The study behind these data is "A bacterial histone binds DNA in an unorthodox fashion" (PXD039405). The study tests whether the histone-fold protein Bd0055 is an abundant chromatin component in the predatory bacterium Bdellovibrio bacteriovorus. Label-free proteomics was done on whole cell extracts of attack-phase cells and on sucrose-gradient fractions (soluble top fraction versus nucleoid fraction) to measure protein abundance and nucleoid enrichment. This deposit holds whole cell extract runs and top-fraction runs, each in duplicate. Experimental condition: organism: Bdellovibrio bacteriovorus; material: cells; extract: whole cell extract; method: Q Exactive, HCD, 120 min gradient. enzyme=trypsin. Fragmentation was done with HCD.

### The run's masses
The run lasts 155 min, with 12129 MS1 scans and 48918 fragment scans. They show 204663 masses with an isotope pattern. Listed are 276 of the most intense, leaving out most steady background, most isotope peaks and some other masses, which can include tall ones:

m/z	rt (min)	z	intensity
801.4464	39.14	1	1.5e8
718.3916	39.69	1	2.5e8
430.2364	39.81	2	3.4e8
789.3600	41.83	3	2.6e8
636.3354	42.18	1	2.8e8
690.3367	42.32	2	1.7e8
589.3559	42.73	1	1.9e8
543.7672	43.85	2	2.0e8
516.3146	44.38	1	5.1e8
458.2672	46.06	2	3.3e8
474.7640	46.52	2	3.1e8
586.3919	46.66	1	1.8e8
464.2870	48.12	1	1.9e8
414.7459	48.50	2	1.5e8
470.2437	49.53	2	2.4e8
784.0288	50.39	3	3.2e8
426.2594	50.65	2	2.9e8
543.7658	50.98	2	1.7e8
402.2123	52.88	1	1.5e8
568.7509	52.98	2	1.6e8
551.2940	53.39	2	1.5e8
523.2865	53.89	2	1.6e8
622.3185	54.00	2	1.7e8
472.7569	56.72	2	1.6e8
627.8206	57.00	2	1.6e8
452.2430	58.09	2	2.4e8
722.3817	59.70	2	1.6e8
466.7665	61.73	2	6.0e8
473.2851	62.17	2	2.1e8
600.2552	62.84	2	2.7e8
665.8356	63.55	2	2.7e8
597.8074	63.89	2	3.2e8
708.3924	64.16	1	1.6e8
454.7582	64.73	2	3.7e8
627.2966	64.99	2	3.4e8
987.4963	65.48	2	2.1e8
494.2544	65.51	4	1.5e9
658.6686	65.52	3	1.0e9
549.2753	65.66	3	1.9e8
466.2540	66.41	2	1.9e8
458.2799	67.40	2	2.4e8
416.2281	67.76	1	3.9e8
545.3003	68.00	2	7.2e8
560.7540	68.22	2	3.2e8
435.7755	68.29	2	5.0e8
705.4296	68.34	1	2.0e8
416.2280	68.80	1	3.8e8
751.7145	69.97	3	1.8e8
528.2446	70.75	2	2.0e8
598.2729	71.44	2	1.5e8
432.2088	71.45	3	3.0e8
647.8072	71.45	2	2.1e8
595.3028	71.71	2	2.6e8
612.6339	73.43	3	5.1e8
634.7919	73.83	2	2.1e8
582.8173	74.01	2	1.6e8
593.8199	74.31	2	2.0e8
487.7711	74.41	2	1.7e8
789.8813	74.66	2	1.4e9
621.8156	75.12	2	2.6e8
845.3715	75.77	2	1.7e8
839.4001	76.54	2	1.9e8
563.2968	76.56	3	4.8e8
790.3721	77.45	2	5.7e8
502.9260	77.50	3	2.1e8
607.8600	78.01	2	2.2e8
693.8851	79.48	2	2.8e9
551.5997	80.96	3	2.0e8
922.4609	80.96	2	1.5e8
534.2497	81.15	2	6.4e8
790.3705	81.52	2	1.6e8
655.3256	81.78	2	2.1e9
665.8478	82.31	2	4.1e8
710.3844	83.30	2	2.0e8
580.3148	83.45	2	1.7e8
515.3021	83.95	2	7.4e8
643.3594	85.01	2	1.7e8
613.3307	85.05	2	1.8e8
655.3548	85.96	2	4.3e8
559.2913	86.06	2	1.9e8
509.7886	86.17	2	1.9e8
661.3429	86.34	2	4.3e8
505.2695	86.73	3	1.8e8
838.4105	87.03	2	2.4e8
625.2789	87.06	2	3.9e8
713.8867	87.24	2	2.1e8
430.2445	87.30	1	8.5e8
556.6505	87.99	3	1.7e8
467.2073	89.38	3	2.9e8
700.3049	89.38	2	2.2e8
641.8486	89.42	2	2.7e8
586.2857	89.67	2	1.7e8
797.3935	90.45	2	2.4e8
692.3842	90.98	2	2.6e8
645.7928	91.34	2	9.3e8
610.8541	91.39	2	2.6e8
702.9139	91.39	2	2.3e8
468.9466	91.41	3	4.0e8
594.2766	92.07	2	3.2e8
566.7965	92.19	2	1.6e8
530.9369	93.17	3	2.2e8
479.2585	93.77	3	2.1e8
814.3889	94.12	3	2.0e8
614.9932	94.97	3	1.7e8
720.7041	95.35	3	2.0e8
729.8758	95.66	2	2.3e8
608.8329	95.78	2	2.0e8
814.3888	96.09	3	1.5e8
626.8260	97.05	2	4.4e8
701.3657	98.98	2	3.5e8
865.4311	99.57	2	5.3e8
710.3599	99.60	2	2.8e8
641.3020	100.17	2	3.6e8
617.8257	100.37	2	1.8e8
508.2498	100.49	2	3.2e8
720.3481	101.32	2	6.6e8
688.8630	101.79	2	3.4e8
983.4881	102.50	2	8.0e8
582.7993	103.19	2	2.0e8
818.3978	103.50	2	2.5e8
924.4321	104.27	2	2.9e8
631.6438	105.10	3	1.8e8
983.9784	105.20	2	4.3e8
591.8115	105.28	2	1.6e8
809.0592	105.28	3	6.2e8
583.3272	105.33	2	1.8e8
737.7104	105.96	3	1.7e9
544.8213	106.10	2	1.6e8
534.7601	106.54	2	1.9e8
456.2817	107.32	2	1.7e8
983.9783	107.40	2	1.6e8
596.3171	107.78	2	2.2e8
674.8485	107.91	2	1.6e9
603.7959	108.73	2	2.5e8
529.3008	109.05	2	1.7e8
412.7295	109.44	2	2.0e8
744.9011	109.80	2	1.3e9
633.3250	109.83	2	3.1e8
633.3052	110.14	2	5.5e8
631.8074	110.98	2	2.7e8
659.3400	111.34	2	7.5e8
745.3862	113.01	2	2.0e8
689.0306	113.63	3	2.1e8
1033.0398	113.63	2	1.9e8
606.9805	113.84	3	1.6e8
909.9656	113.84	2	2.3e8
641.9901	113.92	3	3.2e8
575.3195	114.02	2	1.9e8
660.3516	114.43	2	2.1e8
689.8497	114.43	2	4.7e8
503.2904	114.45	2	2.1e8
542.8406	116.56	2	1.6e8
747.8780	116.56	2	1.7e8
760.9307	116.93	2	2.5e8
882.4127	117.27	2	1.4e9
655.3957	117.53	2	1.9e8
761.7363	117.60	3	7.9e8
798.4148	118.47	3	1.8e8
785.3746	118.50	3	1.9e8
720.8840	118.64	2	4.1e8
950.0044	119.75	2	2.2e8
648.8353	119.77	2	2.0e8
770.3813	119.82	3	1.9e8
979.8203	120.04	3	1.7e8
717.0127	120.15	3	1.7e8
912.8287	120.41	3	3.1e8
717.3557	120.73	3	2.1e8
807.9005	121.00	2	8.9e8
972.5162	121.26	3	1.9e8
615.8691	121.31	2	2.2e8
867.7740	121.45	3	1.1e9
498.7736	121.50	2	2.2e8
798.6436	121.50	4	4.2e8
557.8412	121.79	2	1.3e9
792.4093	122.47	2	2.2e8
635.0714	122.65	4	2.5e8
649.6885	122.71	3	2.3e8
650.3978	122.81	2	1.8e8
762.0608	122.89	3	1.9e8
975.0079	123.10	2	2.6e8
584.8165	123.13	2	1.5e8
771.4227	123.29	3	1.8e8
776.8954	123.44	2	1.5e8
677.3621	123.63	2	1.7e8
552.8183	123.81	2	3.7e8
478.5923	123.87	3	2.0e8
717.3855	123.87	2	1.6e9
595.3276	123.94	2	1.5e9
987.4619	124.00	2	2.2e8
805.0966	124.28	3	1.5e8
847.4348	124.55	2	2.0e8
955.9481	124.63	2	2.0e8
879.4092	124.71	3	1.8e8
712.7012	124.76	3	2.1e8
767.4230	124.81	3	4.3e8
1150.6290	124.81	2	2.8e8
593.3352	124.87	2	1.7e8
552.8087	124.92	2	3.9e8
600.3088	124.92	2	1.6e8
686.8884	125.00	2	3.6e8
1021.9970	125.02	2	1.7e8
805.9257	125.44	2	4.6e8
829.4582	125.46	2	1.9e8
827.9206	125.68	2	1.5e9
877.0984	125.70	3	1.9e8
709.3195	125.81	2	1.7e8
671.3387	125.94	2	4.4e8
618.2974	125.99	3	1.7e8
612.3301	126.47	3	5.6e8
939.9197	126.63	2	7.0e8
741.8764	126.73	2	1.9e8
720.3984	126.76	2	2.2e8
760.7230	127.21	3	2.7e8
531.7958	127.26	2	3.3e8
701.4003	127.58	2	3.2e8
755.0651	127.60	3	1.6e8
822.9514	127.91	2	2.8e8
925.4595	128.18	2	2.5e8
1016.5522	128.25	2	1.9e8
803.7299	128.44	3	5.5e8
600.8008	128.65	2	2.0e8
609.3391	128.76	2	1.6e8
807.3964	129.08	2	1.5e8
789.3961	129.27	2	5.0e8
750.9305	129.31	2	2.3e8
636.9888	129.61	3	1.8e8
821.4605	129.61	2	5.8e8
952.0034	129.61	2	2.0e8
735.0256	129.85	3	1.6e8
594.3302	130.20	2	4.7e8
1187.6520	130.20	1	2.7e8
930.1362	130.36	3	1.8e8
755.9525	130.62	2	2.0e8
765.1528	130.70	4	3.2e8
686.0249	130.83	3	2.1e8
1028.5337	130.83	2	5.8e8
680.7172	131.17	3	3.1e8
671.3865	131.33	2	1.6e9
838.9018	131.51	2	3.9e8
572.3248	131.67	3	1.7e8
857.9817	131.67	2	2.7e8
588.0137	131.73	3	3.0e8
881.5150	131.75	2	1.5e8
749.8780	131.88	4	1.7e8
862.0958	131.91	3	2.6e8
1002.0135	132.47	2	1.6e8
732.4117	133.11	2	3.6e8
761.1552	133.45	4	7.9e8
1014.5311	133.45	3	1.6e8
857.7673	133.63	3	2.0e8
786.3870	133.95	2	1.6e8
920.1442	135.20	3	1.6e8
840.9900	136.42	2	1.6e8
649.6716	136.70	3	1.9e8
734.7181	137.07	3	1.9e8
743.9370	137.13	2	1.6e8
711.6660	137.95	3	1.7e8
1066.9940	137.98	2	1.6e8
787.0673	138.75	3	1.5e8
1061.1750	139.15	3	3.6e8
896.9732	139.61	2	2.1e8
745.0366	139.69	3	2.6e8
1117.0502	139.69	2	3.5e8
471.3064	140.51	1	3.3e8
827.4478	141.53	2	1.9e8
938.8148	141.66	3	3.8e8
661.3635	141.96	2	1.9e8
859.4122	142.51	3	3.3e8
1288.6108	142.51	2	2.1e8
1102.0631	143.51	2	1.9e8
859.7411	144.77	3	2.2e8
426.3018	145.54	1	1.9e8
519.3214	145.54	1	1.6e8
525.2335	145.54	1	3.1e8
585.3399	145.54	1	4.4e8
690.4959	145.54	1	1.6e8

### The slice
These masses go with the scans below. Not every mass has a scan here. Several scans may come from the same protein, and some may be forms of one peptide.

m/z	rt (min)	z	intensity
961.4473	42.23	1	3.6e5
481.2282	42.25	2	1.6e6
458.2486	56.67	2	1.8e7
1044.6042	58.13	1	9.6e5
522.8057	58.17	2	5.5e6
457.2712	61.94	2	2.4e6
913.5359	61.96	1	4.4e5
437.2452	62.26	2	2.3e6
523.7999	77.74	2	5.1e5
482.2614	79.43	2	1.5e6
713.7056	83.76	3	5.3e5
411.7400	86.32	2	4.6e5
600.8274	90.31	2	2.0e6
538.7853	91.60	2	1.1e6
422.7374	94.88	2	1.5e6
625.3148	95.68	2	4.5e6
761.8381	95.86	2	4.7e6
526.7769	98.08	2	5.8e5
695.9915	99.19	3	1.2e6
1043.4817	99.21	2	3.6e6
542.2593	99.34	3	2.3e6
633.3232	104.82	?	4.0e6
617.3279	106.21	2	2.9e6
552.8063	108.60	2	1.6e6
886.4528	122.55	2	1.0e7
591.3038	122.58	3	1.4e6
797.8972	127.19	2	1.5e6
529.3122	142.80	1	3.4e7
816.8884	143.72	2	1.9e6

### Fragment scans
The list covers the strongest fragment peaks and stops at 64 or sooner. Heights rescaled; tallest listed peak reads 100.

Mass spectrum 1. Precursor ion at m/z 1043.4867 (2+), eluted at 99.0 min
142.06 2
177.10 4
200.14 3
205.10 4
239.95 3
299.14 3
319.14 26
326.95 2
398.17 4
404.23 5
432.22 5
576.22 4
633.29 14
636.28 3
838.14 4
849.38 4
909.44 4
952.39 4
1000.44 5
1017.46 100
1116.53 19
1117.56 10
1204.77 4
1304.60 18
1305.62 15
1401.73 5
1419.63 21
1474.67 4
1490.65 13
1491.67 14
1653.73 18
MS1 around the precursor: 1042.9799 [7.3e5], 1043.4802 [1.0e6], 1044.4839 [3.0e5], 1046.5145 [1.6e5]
Interpretation: GFNIYADSTVPATDESQNR via the M+1 peak (prob. 0.99)
From: Maltoporin (lamB, Q6MNL8)
Fragment annotation: a2 = 177.10, b2 = 205.10, b3 = 319.14, a4 = 404.23, b4 = 432.22, y5 = 633.29, y7 = 849.38, b9-17 = 952.39, y9-17 = 1000.44, y9 = 1017.46, y10 = 1116.53, y12 = 1304.60, y13 = 1419.63, y14 = 1490.65, y15 = 1653.73

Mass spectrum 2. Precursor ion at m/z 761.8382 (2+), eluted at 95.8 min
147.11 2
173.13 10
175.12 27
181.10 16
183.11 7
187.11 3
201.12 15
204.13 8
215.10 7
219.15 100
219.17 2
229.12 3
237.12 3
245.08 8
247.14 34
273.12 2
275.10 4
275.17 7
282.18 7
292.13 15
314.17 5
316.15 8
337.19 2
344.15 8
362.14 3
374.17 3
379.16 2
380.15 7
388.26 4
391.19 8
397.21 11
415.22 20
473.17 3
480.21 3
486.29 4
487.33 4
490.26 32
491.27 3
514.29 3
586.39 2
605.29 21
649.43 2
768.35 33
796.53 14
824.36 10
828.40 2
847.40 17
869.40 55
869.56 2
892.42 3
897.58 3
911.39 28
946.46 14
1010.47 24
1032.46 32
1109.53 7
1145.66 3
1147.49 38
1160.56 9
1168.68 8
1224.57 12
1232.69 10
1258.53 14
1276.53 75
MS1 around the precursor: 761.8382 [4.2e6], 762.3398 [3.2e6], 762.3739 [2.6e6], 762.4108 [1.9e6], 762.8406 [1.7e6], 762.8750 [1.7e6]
Interpretation: FVEDYTYDVTDR (prob. 0.99)
From: Maltoporin (lamB, Q6MNL8)
Fragment annotation: int. VT-28 = 173.13, y1 = 175.12, int. VT-18 = 183.11, int. DV-28 = 187.11, int. VT = 201.12, int. DV = 215.10, a2 = 219.15, int. VE = 229.12, int. ED = 245.08, b2 = 247.14, y2-17 = 273.12, int. DVT = 316.15, int. VED = 344.15, int. DYT-18 = 362.14, y3-17 = 374.17, int. DYT = 380.15, y3 = 391.19, y4 = 490.26, y5 = 605.29, y6 = 768.35, y7 = 869.40, y8 = 1032.46, y9 = 1147.49, y10-18 = 1258.53, y10 = 1276.53

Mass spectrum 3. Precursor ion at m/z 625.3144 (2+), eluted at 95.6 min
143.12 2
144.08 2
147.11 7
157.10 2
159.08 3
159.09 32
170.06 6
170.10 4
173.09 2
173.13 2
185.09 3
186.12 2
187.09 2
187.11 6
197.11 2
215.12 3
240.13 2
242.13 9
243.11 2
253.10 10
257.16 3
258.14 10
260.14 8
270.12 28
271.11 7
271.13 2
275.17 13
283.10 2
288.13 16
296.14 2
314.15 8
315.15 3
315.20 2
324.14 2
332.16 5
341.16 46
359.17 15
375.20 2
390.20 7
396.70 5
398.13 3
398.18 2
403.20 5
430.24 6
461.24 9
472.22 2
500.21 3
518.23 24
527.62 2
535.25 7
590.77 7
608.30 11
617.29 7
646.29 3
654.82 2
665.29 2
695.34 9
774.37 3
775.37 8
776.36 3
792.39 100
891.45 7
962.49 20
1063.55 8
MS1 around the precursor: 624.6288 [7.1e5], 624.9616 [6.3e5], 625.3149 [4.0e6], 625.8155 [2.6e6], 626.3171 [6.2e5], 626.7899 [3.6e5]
Interpretation: WTAVPSFADQK (prob. 0.99)
From: Maltoporin (lamB, Q6MNL8)
Fragment annotation: y1 = 147.11, int. PS-28 = 157.10, Imm-W = 159.09, int. TA = 173.09, int. PS = 185.09, y2-18 = 257.16, y2-17 = 258.14, a2 = 260.14, b2-18 = 270.12, y2 = 275.17, b2 = 288.13, int. PSF-18 = 314.15, int. PSF = 332.16, b3-18 = 341.16, b3 = 359.17, y3 = 390.20, y7^2+ = 396.70, int. PSFA = 403.20, y4 = 461.24, int. PSFAD = 518.23, y5 = 608.30, y6 = 695.34, y7-18 = 774.37, y7 = 792.39, y8 = 891.45, y9 = 962.49, y10 = 1063.55

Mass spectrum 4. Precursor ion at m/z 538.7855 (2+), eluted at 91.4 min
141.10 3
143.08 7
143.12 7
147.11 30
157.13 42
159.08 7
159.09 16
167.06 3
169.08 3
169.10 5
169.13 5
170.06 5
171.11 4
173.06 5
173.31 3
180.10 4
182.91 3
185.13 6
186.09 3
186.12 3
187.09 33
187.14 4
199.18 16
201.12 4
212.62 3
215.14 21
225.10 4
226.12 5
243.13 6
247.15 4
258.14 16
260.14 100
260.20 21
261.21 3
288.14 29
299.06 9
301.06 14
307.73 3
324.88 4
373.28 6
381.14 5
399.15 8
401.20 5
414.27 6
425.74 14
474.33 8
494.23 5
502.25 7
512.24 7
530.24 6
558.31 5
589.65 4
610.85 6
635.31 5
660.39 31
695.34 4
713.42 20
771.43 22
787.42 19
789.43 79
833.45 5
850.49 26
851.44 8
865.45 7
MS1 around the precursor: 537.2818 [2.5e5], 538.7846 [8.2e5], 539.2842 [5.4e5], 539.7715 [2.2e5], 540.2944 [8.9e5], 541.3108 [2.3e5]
Interpretation: TWEGETLLK (prob. 0.99)
From: Probable ATP-binding protein YbiT (Bd3637, Q6MHB3)
Fragment annotation: y1 = 147.11, Imm-W = 159.09, int. TL-28 = 187.14, int. TL = 215.14, a2 = 260.14, y2 = 260.20, b2 = 288.14, y3 = 373.28, int. GETL = 401.20, y4 = 474.33, y6 = 660.39, y7-18 = 771.43, y7 = 789.43

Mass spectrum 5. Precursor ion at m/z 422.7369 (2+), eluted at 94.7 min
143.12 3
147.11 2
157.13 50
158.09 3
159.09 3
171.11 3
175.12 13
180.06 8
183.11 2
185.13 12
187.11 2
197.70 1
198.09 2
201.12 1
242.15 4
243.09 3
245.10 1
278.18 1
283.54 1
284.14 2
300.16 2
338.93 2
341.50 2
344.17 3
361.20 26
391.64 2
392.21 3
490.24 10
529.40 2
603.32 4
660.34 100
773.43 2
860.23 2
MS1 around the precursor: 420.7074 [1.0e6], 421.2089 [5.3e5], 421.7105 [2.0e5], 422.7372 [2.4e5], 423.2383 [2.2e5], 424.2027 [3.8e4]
Interpretation: ALGLEWR (prob. 0.99)
From: 8-oxo-dGTP diphosphatase (mutT, Q6MPX4)
Fragment annotation: int. LG-28 = 143.12, a2 = 157.13, y1-17 = 158.09, Imm-W = 159.09, int. LG = 171.11, y1 = 175.12, b2 = 185.13, b3 = 242.15, y2-17 = 344.17, y2 = 361.20, y3 = 490.24, y4 = 603.32, y5 = 660.34, y6 = 773.43

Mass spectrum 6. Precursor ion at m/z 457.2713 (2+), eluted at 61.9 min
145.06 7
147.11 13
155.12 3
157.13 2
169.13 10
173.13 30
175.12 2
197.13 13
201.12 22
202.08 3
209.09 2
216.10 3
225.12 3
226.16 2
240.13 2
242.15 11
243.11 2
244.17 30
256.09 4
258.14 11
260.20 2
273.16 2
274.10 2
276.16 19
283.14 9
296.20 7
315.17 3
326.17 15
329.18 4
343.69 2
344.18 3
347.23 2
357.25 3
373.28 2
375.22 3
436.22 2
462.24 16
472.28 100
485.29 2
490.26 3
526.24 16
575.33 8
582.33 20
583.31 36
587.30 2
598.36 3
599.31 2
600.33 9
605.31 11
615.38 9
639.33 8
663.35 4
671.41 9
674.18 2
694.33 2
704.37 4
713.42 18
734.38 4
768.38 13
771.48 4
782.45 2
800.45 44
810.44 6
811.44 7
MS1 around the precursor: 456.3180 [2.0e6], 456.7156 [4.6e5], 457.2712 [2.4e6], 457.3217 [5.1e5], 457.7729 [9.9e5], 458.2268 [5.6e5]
Interpretation: LSIQPVEK (prob. 0.99)
From: EVE domain-containing protein (Bd1315, Q6MNE3)
Fragment annotation: y1 = 147.11, int. PV-28 = 169.13, a2 = 173.13, int. PV = 197.13, b2 = 201.12, int. IQ = 242.15, y2-18 = 258.14, y2 = 276.16, b3-18 = 296.20, int. PVE = 326.17, int. SIQ = 329.18, y3 = 375.22, y4 = 472.28, y5-18 = 582.33, y5-17 = 583.31, y5 = 600.33, y6 = 713.42, y7 = 800.45

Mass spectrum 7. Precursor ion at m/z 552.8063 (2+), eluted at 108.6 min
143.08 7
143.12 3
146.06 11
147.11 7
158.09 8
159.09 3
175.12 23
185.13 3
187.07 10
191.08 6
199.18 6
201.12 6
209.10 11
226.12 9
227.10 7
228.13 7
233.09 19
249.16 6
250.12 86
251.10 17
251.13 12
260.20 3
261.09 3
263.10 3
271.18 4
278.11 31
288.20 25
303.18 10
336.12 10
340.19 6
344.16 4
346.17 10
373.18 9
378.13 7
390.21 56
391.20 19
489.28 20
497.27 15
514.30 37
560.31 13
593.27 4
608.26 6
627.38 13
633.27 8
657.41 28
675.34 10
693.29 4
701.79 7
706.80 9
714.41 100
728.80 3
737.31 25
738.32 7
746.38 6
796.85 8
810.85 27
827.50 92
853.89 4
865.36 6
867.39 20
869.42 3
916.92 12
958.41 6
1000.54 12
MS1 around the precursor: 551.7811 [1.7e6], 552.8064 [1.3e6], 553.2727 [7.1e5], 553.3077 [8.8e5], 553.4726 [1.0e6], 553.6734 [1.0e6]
Interpretation: NYISLPELR (prob. 0.99)
From: EVE domain-containing protein (Bd1315, Q6MNE3)
Fragment annotation: y1-17 = 158.09, y1 = 175.12, int. IS = 201.12, int. PE = 227.10, a2 = 250.12, b2-17 = 261.09, y2-17 = 271.18, b2 = 278.11, y2 = 288.20, int. LPE = 340.19, b3-18 = 373.18, b3 = 391.20, y4-17 = 497.27, y4 = 514.30, y5 = 627.38, y6 = 714.41, y7 = 827.50

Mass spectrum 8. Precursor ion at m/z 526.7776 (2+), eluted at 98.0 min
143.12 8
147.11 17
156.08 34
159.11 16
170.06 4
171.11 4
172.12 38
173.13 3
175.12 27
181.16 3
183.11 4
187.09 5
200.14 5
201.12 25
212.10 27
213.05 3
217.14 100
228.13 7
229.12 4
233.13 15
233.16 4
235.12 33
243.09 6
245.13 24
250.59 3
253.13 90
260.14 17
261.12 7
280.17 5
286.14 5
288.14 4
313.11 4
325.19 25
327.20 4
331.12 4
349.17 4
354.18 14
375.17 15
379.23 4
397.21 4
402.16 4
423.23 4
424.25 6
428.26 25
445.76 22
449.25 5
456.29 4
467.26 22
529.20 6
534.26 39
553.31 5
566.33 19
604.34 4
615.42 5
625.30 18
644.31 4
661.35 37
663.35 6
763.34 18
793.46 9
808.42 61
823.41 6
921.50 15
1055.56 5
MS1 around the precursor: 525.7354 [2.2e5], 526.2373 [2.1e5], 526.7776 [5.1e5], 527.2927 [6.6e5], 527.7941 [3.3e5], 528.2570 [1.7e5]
Interpretation: MLFGGTDALK (prob. 0.80)
From: Probable ATP-binding protein YbiT (Bd3637, Q6MHB3), if the peptide is right
Fragment annotation: y1 = 147.11, a2 = 217.14, b2 = 245.13, int. GGTD = 331.12, y7 = 661.35, y8 = 808.42, y9 = 921.50

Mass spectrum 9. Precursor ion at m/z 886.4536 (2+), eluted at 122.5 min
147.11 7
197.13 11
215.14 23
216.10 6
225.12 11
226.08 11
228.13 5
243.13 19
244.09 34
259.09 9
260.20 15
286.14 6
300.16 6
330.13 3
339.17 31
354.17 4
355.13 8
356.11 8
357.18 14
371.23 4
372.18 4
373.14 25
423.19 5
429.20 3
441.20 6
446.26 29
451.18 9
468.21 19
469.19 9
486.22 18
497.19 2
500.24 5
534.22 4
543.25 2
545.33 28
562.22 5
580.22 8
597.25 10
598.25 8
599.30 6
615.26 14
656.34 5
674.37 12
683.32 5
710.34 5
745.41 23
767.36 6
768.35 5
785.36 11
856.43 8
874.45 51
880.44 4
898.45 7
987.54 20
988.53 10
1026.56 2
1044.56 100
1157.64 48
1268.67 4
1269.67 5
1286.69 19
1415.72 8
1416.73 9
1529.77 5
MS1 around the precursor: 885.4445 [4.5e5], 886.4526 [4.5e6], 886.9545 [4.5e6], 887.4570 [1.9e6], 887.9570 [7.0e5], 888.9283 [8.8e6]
Interpretation: ELNEELGIEAEVGELK (prob. 0.99)
From: 8-oxo-dGTP diphosphatase (mutT, Q6MPX4)
Fragment annotation: y1 = 147.11, a2 = 215.14, int. NE-28 = 216.10, b2-18 = 225.12, int. NE-18 = 226.08, int. LN = 228.13, b2 = 243.13, int. NE = 244.09, int. EE = 259.09, y2 = 260.20, int. EVG = 286.14, int. ELG = 300.16, int. EAE = 330.13, b3-18 = 339.17, int. EEL-18 = 354.17, int. NEE-18 = 355.13, b3 = 357.18, y3-18 = 371.23, int. EEL = 372.18, int. NEE = 373.14, y4 = 446.26, b4-18 = 468.21, b4-17 = 469.19, b4 = 486.22, y5 = 545.33, b5-18 = 597.25, b5 = 615.26, y6 = 674.37, b6-18 = 710.34, y7 = 745.41, b7-18 = 767.36, b7 = 785.36, y8-18 = 856.43, y8 = 874.45, b8-18 = 880.44, b8 = 898.45, y9 = 987.54, y10 = 1044.56, y11 = 1157.64, y12-18 = 1268.67, y12-17 = 1269.67, y12 = 1286.69, y13 = 1415.72, y13 isotope = 1416.73, y14 = 1529.77

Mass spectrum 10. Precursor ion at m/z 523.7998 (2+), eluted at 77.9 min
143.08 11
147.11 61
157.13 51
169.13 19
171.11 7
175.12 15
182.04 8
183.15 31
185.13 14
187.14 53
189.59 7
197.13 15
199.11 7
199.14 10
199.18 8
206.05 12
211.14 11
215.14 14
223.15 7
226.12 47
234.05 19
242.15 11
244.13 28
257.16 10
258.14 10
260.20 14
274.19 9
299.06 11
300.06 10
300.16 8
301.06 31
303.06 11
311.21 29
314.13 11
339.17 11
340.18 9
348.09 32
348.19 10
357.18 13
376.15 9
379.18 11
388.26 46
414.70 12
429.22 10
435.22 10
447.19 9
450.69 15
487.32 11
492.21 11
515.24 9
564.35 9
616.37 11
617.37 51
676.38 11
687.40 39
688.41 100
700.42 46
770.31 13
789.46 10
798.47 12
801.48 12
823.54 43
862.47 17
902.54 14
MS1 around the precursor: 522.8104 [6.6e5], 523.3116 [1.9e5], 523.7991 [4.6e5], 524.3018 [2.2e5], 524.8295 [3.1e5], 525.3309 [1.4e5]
Interpretation: LADM[+15.9949]LVLQK (prob. 0.99)
From: EVE domain-containing protein (Bd1315, Q6MNE3)
Fragment annotation: y1 = 147.11, a2 = 157.13, b2 = 185.13, y2-18 = 257.16, y2-17 = 258.14, b3 = 300.16, y3 = 388.26, b4 = 447.19, y4 = 487.32, y7-64 = 798.47, y7 = 862.47

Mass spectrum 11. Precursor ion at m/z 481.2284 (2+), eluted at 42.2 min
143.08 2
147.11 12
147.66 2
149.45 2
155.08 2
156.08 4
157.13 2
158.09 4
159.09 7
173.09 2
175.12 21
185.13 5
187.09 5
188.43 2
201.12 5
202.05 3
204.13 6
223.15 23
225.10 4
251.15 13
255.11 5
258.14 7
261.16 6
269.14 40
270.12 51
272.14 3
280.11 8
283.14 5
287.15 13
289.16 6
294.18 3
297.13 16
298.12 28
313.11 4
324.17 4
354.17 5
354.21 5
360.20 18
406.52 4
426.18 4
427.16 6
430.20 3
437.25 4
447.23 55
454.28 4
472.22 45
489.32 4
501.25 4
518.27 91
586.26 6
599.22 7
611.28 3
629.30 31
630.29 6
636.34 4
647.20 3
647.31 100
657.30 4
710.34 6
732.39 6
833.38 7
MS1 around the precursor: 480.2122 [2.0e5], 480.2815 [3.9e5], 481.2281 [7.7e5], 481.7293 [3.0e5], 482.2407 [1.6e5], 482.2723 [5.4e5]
Interpretation: QWEASANR (prob. 0.99)
From: Maltoporin (lamB, Q6MNL8)
Fragment annotation: y1-17 = 158.09, Imm-W = 159.09, y1 = 175.12, y2-17 = 272.14, a2 = 287.15, y2 = 289.16, b2-18 = 297.13, b2-17 = 298.12, y3 = 360.20, b3-18 = 426.18, b3-17 = 427.16, y4-17 = 430.20, y4 = 447.23, precursor-18^2+ = 472.22, y5 = 518.27, y6-18 = 629.30, y6-17 = 630.29, y6 = 647.31, y7 = 833.38

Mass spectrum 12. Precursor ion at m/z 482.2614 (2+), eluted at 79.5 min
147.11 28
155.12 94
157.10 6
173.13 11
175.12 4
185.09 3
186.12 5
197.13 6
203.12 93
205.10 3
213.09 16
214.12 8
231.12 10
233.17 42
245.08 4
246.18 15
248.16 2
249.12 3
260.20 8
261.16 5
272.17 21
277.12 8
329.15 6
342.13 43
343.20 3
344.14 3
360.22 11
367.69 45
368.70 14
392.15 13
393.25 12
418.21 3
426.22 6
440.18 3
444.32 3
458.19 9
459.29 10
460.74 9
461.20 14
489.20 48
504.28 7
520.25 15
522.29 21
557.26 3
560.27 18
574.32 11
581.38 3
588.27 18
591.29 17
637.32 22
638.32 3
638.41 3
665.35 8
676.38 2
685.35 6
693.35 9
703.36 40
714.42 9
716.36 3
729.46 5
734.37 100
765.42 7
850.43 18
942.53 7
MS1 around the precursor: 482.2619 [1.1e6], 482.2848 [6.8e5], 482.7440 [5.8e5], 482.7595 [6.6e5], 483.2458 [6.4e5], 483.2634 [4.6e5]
Interpretation: LFEDVNVK (prob. 0.99)
From: Probable ATP-binding protein YbiT (Bd3637, Q6MHB3)
Fragment annotation: y1 = 147.11, a2 = 233.17, y2 = 246.18, b2 = 261.16, y3-17 = 343.20, y3 = 360.22, y4 = 459.29, y5 = 574.32, y6-18 = 685.35, y6 = 703.36, y7 = 850.43
Probable co-eluting peptide: VMPDEFVK (2+, m/z 482.74): b2 = 231.12, y3 = 393.25, y4 = 522.29, y5 = 637.32, y6 = 734.37

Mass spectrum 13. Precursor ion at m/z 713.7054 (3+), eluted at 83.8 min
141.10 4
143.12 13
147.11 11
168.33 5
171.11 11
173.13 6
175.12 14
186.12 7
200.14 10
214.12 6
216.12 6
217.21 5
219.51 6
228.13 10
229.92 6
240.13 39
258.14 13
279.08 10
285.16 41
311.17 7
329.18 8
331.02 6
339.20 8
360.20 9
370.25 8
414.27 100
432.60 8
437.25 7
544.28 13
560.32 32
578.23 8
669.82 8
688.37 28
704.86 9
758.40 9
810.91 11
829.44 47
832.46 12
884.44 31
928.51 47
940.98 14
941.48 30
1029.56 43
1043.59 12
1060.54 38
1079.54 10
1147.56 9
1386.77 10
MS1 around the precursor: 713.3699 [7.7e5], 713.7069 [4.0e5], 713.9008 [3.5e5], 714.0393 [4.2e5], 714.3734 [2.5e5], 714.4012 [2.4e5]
Interpretation: GTVIFTSHDHELIQTVANR via the M+1 peak (prob. 0.90)
From: Probable ATP-binding protein YbiT (Bd3637, Q6MHB3)
Fragment annotation: y1 = 175.12, b3-18 = 240.13, b3 = 258.14, int. VAN = 285.16, y3 = 360.20, y5 = 560.32, y6 = 688.37, y14^2+ = 810.91, y15^2+ = 884.44, y16^2+ = 940.98, y16^2+ isotope = 941.48, y9 = 1043.59

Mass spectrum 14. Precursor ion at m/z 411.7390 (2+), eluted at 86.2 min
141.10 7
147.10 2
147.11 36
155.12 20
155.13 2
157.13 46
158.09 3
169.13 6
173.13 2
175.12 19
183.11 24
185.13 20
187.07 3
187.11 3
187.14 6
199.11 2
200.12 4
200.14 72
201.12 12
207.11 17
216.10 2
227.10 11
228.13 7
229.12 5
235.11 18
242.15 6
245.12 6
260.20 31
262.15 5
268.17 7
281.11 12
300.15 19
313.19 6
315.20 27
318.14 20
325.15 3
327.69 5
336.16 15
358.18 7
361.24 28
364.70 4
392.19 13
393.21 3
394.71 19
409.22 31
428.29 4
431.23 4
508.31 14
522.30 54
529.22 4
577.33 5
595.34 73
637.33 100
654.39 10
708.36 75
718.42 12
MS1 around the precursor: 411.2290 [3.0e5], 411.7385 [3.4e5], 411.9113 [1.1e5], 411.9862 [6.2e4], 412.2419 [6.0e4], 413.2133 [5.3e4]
Interpretation: NLSFTLK (prob. 0.98)
From: Probable ATP-binding protein YbiT (Bd3637, Q6MHB3)
Fragment annotation: y1 = 147.11, a2 = 200.14, b2 = 228.13, y2 = 260.20, int. SFT-18 = 318.14, int. SFT = 336.16, y3 = 361.24, y4 = 508.31, y5-18 = 577.33, y5 = 595.34

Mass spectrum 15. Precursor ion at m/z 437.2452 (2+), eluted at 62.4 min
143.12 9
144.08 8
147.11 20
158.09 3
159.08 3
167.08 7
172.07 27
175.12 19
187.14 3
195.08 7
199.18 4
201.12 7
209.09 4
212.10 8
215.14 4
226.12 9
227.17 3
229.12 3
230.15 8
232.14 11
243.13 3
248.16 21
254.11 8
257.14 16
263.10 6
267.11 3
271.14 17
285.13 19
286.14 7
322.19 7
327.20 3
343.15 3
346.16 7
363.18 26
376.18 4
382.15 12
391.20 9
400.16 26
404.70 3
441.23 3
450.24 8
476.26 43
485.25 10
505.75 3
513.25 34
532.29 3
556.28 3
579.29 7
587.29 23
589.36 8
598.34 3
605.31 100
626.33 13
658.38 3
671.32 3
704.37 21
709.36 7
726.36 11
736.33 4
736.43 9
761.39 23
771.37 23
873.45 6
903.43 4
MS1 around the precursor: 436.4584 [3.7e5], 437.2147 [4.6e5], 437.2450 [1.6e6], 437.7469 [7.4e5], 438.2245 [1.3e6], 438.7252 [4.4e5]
Interpretation: HFDLLTK (prob. 0.50) / HFDILTK (prob. 0.50)
The sequence fits with Ile and with Leu.
From: EVE domain-containing protein (Bd1315, Q6MNE3)
Fragment annotation, assuming the first: y1 = 147.11, y2-18 = 230.15, y2 = 248.16, a2 = 257.14, b2 = 285.13, int. FDL = 376.18, b3-18 = 382.15, b3 = 400.16, a4 = 485.25, b4 = 513.25, y5 = 589.36, a5 = 598.34, b5 = 626.33, b6-18 = 709.36

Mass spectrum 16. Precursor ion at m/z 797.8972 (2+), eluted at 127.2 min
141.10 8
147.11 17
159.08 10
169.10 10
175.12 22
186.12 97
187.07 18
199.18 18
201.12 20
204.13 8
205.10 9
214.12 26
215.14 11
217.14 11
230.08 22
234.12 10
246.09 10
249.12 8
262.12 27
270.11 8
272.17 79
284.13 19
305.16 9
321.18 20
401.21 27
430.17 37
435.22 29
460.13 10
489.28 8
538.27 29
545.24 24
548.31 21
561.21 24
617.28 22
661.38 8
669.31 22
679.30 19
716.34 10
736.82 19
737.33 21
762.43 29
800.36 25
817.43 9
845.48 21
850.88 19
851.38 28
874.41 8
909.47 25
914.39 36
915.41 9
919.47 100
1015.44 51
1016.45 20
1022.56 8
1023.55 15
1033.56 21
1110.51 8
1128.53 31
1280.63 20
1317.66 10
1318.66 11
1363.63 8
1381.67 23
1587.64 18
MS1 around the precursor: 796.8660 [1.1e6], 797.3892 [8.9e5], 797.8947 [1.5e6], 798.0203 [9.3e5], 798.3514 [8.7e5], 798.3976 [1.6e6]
Interpretation: NVNDELM[+15.9949]TLLNSSK via the M+1 peak (prob. 0.90)
From: Iron-containing redox enzyme family protein (Bd2464, Q6MKD5)
Fragment annotation: y1 = 147.11, a2 = 186.12, b2 = 214.12, y3 = 321.18, y4 = 435.22, y5 = 548.31, y6 = 661.38, y7 = 762.43, y8 = 909.47, y9 = 1022.56, y12-17 = 1363.63
Probable co-eluting peptide: EGFNMILDDGGDLTNMMHEPR (3+, m/z 798.02): y1 = 175.12, b2 = 187.07, y2 = 272.17, y3 = 401.21, y4 = 538.27, y5 = 669.31, y7 = 914.39, y9 = 1128.53

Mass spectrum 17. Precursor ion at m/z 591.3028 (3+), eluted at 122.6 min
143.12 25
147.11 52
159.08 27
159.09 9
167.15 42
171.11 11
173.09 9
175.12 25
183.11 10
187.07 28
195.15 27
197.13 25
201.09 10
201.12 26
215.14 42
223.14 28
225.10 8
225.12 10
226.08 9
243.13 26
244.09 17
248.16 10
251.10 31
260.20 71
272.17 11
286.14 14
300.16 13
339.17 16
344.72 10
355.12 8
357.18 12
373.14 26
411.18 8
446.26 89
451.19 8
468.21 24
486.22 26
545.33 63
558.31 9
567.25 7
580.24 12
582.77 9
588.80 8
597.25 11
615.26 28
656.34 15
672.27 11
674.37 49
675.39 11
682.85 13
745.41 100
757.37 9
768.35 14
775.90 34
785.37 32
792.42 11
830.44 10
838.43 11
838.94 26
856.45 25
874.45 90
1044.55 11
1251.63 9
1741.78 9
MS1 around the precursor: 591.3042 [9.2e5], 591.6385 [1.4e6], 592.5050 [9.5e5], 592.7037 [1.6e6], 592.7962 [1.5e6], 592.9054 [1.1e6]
The same neutral mass as scan 9, in a different charge state and at about the same time. Recurring here: that scan's y1, y2, y4, y5, y6, y7, y8 and y10.
Interpretation: ELNEELGIEAEVGELK (prob. 0.99)
From: 8-oxo-dGTP diphosphatase (mutT, Q6MPX4)
Fragment annotation: int. LG-28 = 143.12, y1 = 147.11, int. GE-28 = 159.08, int. LG = 171.11, int. EA-28 = 173.09, int. GE = 187.07, int. EA = 201.09, a2 = 215.14, b2-18 = 225.12, int. NE-18 = 226.08, b2 = 243.13, int. NE = 244.09, y2 = 260.20, int. EVG = 286.14, int. ELG = 300.16, b3-18 = 339.17, int. NEE-18 = 355.12, b3 = 357.18, int. NEE = 373.14, y4 = 446.26, b4-18 = 468.21, b4 = 486.22, y5 = 545.33, b5-18 = 597.25, b5 = 615.26, y6 = 674.37, y7 = 745.41, a7 = 757.37, b7-17 = 768.35, b7 = 785.37, y8-18 = 856.45, y8 = 874.45, y10 = 1044.55

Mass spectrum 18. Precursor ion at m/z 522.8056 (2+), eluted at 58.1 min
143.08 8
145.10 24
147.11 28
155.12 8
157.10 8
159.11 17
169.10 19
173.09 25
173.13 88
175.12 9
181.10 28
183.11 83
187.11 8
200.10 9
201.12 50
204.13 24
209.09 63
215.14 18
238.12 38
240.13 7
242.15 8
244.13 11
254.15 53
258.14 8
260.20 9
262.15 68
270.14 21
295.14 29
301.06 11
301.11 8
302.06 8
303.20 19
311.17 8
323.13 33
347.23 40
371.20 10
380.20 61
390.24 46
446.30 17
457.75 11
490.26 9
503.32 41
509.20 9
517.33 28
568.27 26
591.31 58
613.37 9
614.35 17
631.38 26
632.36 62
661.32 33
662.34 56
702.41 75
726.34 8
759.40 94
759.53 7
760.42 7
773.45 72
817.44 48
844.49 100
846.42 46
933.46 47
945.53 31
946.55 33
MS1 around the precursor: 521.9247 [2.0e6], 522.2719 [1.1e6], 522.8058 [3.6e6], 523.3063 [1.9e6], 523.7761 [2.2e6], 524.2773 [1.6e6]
Interpretation: VTAAAQLSVGK (prob. 0.99)
From: Maltoporin (lamB, Q6MNL8)
Fragment annotation: y1 = 147.11, a2 = 173.13, b2-18 = 183.11, y2-17 = 187.11, b2 = 201.12, y2 = 204.13, int. TAA = 244.13, b3-18 = 254.15, y3 = 303.20, y4 = 390.24, y5 = 503.32, y6-18 = 613.37, y6-17 = 614.35, y6 = 631.38, y7 = 702.41, y8 = 773.45, y9 = 844.49, y10 = 945.53

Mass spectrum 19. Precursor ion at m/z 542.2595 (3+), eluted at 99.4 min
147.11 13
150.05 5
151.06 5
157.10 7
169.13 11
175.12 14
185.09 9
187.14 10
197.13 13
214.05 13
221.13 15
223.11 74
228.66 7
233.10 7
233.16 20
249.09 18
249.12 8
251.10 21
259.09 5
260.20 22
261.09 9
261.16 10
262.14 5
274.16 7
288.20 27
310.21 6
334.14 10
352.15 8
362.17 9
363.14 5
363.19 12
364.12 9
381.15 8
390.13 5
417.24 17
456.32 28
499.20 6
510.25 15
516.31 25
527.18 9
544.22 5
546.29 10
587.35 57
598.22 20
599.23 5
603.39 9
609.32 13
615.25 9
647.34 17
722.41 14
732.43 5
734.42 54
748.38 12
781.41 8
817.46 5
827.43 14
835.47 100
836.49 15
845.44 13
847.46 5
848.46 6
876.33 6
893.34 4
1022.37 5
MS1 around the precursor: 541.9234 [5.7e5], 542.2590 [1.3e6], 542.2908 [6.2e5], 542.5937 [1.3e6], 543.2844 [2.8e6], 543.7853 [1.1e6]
Interpretation: QDHYAYDEFPVLK (prob. 0.99)
From: Probable ATP-binding protein YbiT (Bd3637, Q6MHB3)
Fragment annotation: y1 = 147.11, y4^2+ = 228.66, y2 = 260.20, b3-18 = 363.14, b3 = 381.15, y4 = 456.32, b4-17 = 527.18, b4 = 544.22, b5-17 = 598.22, y5 = 603.39, b5 = 615.25, y6 = 732.43, y7 = 847.46, b7 = 893.34, b8 = 1022.37

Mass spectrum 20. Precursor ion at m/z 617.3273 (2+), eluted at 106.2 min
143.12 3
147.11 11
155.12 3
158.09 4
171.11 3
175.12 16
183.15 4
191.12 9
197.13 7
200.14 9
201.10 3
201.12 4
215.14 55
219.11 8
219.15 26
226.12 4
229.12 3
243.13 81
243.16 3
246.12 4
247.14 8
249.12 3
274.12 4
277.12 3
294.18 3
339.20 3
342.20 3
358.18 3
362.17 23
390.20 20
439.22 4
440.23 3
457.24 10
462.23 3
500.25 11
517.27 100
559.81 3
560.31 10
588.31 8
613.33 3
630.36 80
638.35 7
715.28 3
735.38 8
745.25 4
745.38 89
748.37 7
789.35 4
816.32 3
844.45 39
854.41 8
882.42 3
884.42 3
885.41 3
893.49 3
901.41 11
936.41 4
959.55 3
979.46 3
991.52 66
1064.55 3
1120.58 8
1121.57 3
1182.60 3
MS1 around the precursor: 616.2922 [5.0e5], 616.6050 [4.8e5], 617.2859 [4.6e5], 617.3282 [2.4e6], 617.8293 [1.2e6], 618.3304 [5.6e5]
Interpretation: LEFVDLPASSR (prob. 0.99)
From: Probable ATP-binding protein YbiT (Bd3637, Q6MHB3)
Fragment annotation: y1-17 = 158.09, y1 = 175.12, int. DL-28 = 201.12, a2 = 215.14, int. FV-28 = 219.15, int. DL = 229.12, b2 = 243.13, int. FV = 247.14, int. EF-28 = 249.12, int. EF = 277.12, int. FVD = 362.17, b3 = 390.20, y5-17 = 500.25, y5 = 517.27, y6-17 = 613.33, y6 = 630.36, y7 = 745.38, y8 = 844.45, y9 = 991.52

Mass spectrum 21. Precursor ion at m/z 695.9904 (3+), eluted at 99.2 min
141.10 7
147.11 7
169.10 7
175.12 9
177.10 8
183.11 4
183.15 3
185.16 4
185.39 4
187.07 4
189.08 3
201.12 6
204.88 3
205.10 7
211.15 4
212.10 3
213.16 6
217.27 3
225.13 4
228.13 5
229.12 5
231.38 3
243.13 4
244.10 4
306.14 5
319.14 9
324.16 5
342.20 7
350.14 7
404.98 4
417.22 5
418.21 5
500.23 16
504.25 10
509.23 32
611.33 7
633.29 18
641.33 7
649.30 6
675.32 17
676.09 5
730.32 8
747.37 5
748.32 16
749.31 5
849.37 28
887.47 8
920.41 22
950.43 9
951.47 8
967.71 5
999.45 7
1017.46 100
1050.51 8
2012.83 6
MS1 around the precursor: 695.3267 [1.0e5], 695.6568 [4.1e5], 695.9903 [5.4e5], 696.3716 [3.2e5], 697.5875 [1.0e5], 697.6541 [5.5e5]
Interpretation: GFNIYADSTVPATDESQNR via the M+1 peak (prob. 0.99)
From: Maltoporin (lamB, Q6MNL8)
Fragment annotation: int. PA-28 = 141.10, int. PA = 169.10, y1 = 175.12, a2 = 177.10, int. TV-18 = 183.11, int. AD = 187.07, int. TV = 201.12, b2 = 205.10, int. NI = 228.13, b3 = 319.14, int. YAD = 350.14, y3 = 417.22, y9-18^2+ = 500.23, y4 = 504.25, y9^2+ = 509.23, y5 = 633.29, b6-17 = 649.30, y6-18 = 730.32, y6 = 748.32, y7 = 849.37, y8 = 920.41, y9-18 = 999.45, y9 = 1017.46

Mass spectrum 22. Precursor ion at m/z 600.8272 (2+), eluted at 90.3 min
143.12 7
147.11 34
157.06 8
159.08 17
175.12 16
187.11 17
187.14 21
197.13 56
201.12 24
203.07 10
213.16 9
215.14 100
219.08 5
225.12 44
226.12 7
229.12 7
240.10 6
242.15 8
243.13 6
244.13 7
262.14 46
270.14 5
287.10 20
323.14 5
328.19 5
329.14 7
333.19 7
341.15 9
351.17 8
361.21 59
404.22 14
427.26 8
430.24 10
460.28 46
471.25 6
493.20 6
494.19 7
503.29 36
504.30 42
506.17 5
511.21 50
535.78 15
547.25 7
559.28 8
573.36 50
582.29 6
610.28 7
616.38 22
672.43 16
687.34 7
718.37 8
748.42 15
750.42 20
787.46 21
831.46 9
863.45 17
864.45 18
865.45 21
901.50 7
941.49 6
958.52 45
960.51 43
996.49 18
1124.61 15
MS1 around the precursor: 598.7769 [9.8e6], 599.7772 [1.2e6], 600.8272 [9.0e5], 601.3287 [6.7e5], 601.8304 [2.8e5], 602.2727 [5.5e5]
Interpretation: ELGNDVLVVDK (prob. 0.99)
From: Probable ATP-binding protein YbiT (Bd3637, Q6MHB3)
Fragment annotation: y1 = 147.11, int. VL = 213.16, a2 = 215.14, b2-18 = 225.12, b2 = 243.13, y2-18 = 244.13, y2 = 262.14, int. GND = 287.10, int. NDV = 329.14, y3 = 361.21, int. DVLV = 427.26, y4 = 460.28, y9-17^2+ = 471.25, b5-18 = 511.21, y5 = 573.36, b6-18 = 610.28, y6 = 672.43, y7 = 787.46, y8 = 901.50, y9-17 = 941.49, y9 = 958.52

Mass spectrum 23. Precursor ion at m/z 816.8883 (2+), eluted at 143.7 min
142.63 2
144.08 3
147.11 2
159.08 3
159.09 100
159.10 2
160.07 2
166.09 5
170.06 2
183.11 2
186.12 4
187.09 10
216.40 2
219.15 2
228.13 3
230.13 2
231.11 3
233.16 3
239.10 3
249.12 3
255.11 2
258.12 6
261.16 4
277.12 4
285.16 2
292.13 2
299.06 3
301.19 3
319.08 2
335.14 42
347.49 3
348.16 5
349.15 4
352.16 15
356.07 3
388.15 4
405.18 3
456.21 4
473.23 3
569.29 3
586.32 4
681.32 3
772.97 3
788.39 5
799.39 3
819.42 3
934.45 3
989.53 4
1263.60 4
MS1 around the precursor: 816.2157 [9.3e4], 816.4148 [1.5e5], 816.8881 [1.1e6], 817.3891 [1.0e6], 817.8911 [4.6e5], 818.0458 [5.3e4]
Interpretation: LSGTNLGYQFEAWF (prob. 0.90)
From: Maltoporin (lamB, Q6MNL8)
Fragment annotation: int. GT = 159.08, Imm-W = 159.09, y1 = 166.09, b2-18 = 183.11, int. NL = 228.13, int. AW-28 = 230.13, int. FE-28 = 249.12, int. AW = 258.12, int. FE = 277.12, int. NLG = 285.16, int. YQ = 292.13, int. FEA = 348.16, int. GYQ = 349.15, y2 = 352.16, int. QFE = 405.18, b5-17 = 456.21, b5 = 473.23, b6-17 = 569.29, b6 = 586.32, b8-18 = 788.39, b12-18 = 1263.60

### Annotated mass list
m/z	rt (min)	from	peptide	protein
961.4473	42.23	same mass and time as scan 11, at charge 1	QWEASANR	lamB
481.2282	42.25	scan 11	QWEASANR	lamB
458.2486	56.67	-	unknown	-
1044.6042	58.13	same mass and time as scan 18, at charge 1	VTAAAQLSVGK	lamB
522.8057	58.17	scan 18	VTAAAQLSVGK	lamB
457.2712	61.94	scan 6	LSIQPVEK	EVE domain-containing protein (Q6MNE3)
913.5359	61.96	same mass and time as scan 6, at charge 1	LSIQPVEK	EVE domain-containing protein (Q6MNE3)
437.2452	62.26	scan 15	HFDLLTK (I or L uncertain)	EVE domain-containing protein (Q6MNE3)
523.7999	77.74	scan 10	LADM[+15.9949]LVLQK	EVE domain-containing protein (Q6MNE3)
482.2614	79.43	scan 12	LFEDVNVK	Probable ATP-binding protein YbiT (Q6MHB3)
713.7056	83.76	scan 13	GTVIFTSHDHELIQTVANR via the M+1 peak	Probable ATP-binding protein YbiT (Q6MHB3)
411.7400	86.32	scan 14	NLSFTLK	Probable ATP-binding protein YbiT (Q6MHB3)
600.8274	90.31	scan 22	ELGNDVLVVDK	Probable ATP-binding protein YbiT (Q6MHB3)
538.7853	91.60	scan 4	TWEGETLLK	Probable ATP-binding protein YbiT (Q6MHB3)
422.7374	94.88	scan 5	ALGLEWR	mutT
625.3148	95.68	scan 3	WTAVPSFADQK	lamB
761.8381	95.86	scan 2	FVEDYTYDVTDR	lamB
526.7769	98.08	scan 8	MLFGGTDALK (uncertain)	Probable ATP-binding protein YbiT (Q6MHB3), if the peptide is right
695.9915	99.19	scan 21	GFNIYADSTVPATDESQNR via the M+1 peak	lamB
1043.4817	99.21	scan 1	GFNIYADSTVPATDESQNR via the M+1 peak	lamB
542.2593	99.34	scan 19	QDHYAYDEFPVLK	Probable ATP-binding protein YbiT (Q6MHB3)
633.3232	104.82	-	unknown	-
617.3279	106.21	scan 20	LEFVDLPASSR	Probable ATP-binding protein YbiT (Q6MHB3)
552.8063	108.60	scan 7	NYISLPELR	EVE domain-containing protein (Q6MNE3)
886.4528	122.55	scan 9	ELNEELGIEAEVGELK	mutT
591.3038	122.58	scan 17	ELNEELGIEAEVGELK	mutT
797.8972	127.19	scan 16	NVNDELM[+15.9949]TLLNSSK via the M+1 peak	Iron-containing redox enzyme family protein (Q6MKD5)
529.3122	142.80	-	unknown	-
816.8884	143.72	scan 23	LSGTNLGYQFEAWF	lamB

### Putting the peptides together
- Scans 1, 2, 3, 11, 18, 21 and 23: 6 peptides of Maltoporin (lamB, Q6MNL8). These scans cover residues 119-126, 216-226, 280-298, 304-315, 386-396 and 434-447 of its 447 residues.
- Scans 4, 12, 13, 14, 19, 20 and 22: 7 peptides of Probable ATP-binding protein YbiT (Bd3637, Q6MHB3). These scans cover residues 38-45, 93-105, 314-324, 336-346, 350-365 and 508-526 of its 554 residues. Scan 8 may belong here too.
- Scans 5, 9 and 17: 2 peptides of 8-oxo-dGTP diphosphatase (mutT, Q6MPX4). These scans cover residues 70-85 and 146-152 of its 153 residues.
- Scans 6, 7, 10 and 15: 4 peptides of EVE domain-containing protein (Bd1315, Q6MNE3). These scans cover residues 108-116, 121-129, 133-140 and 142-148 of its 152 residues.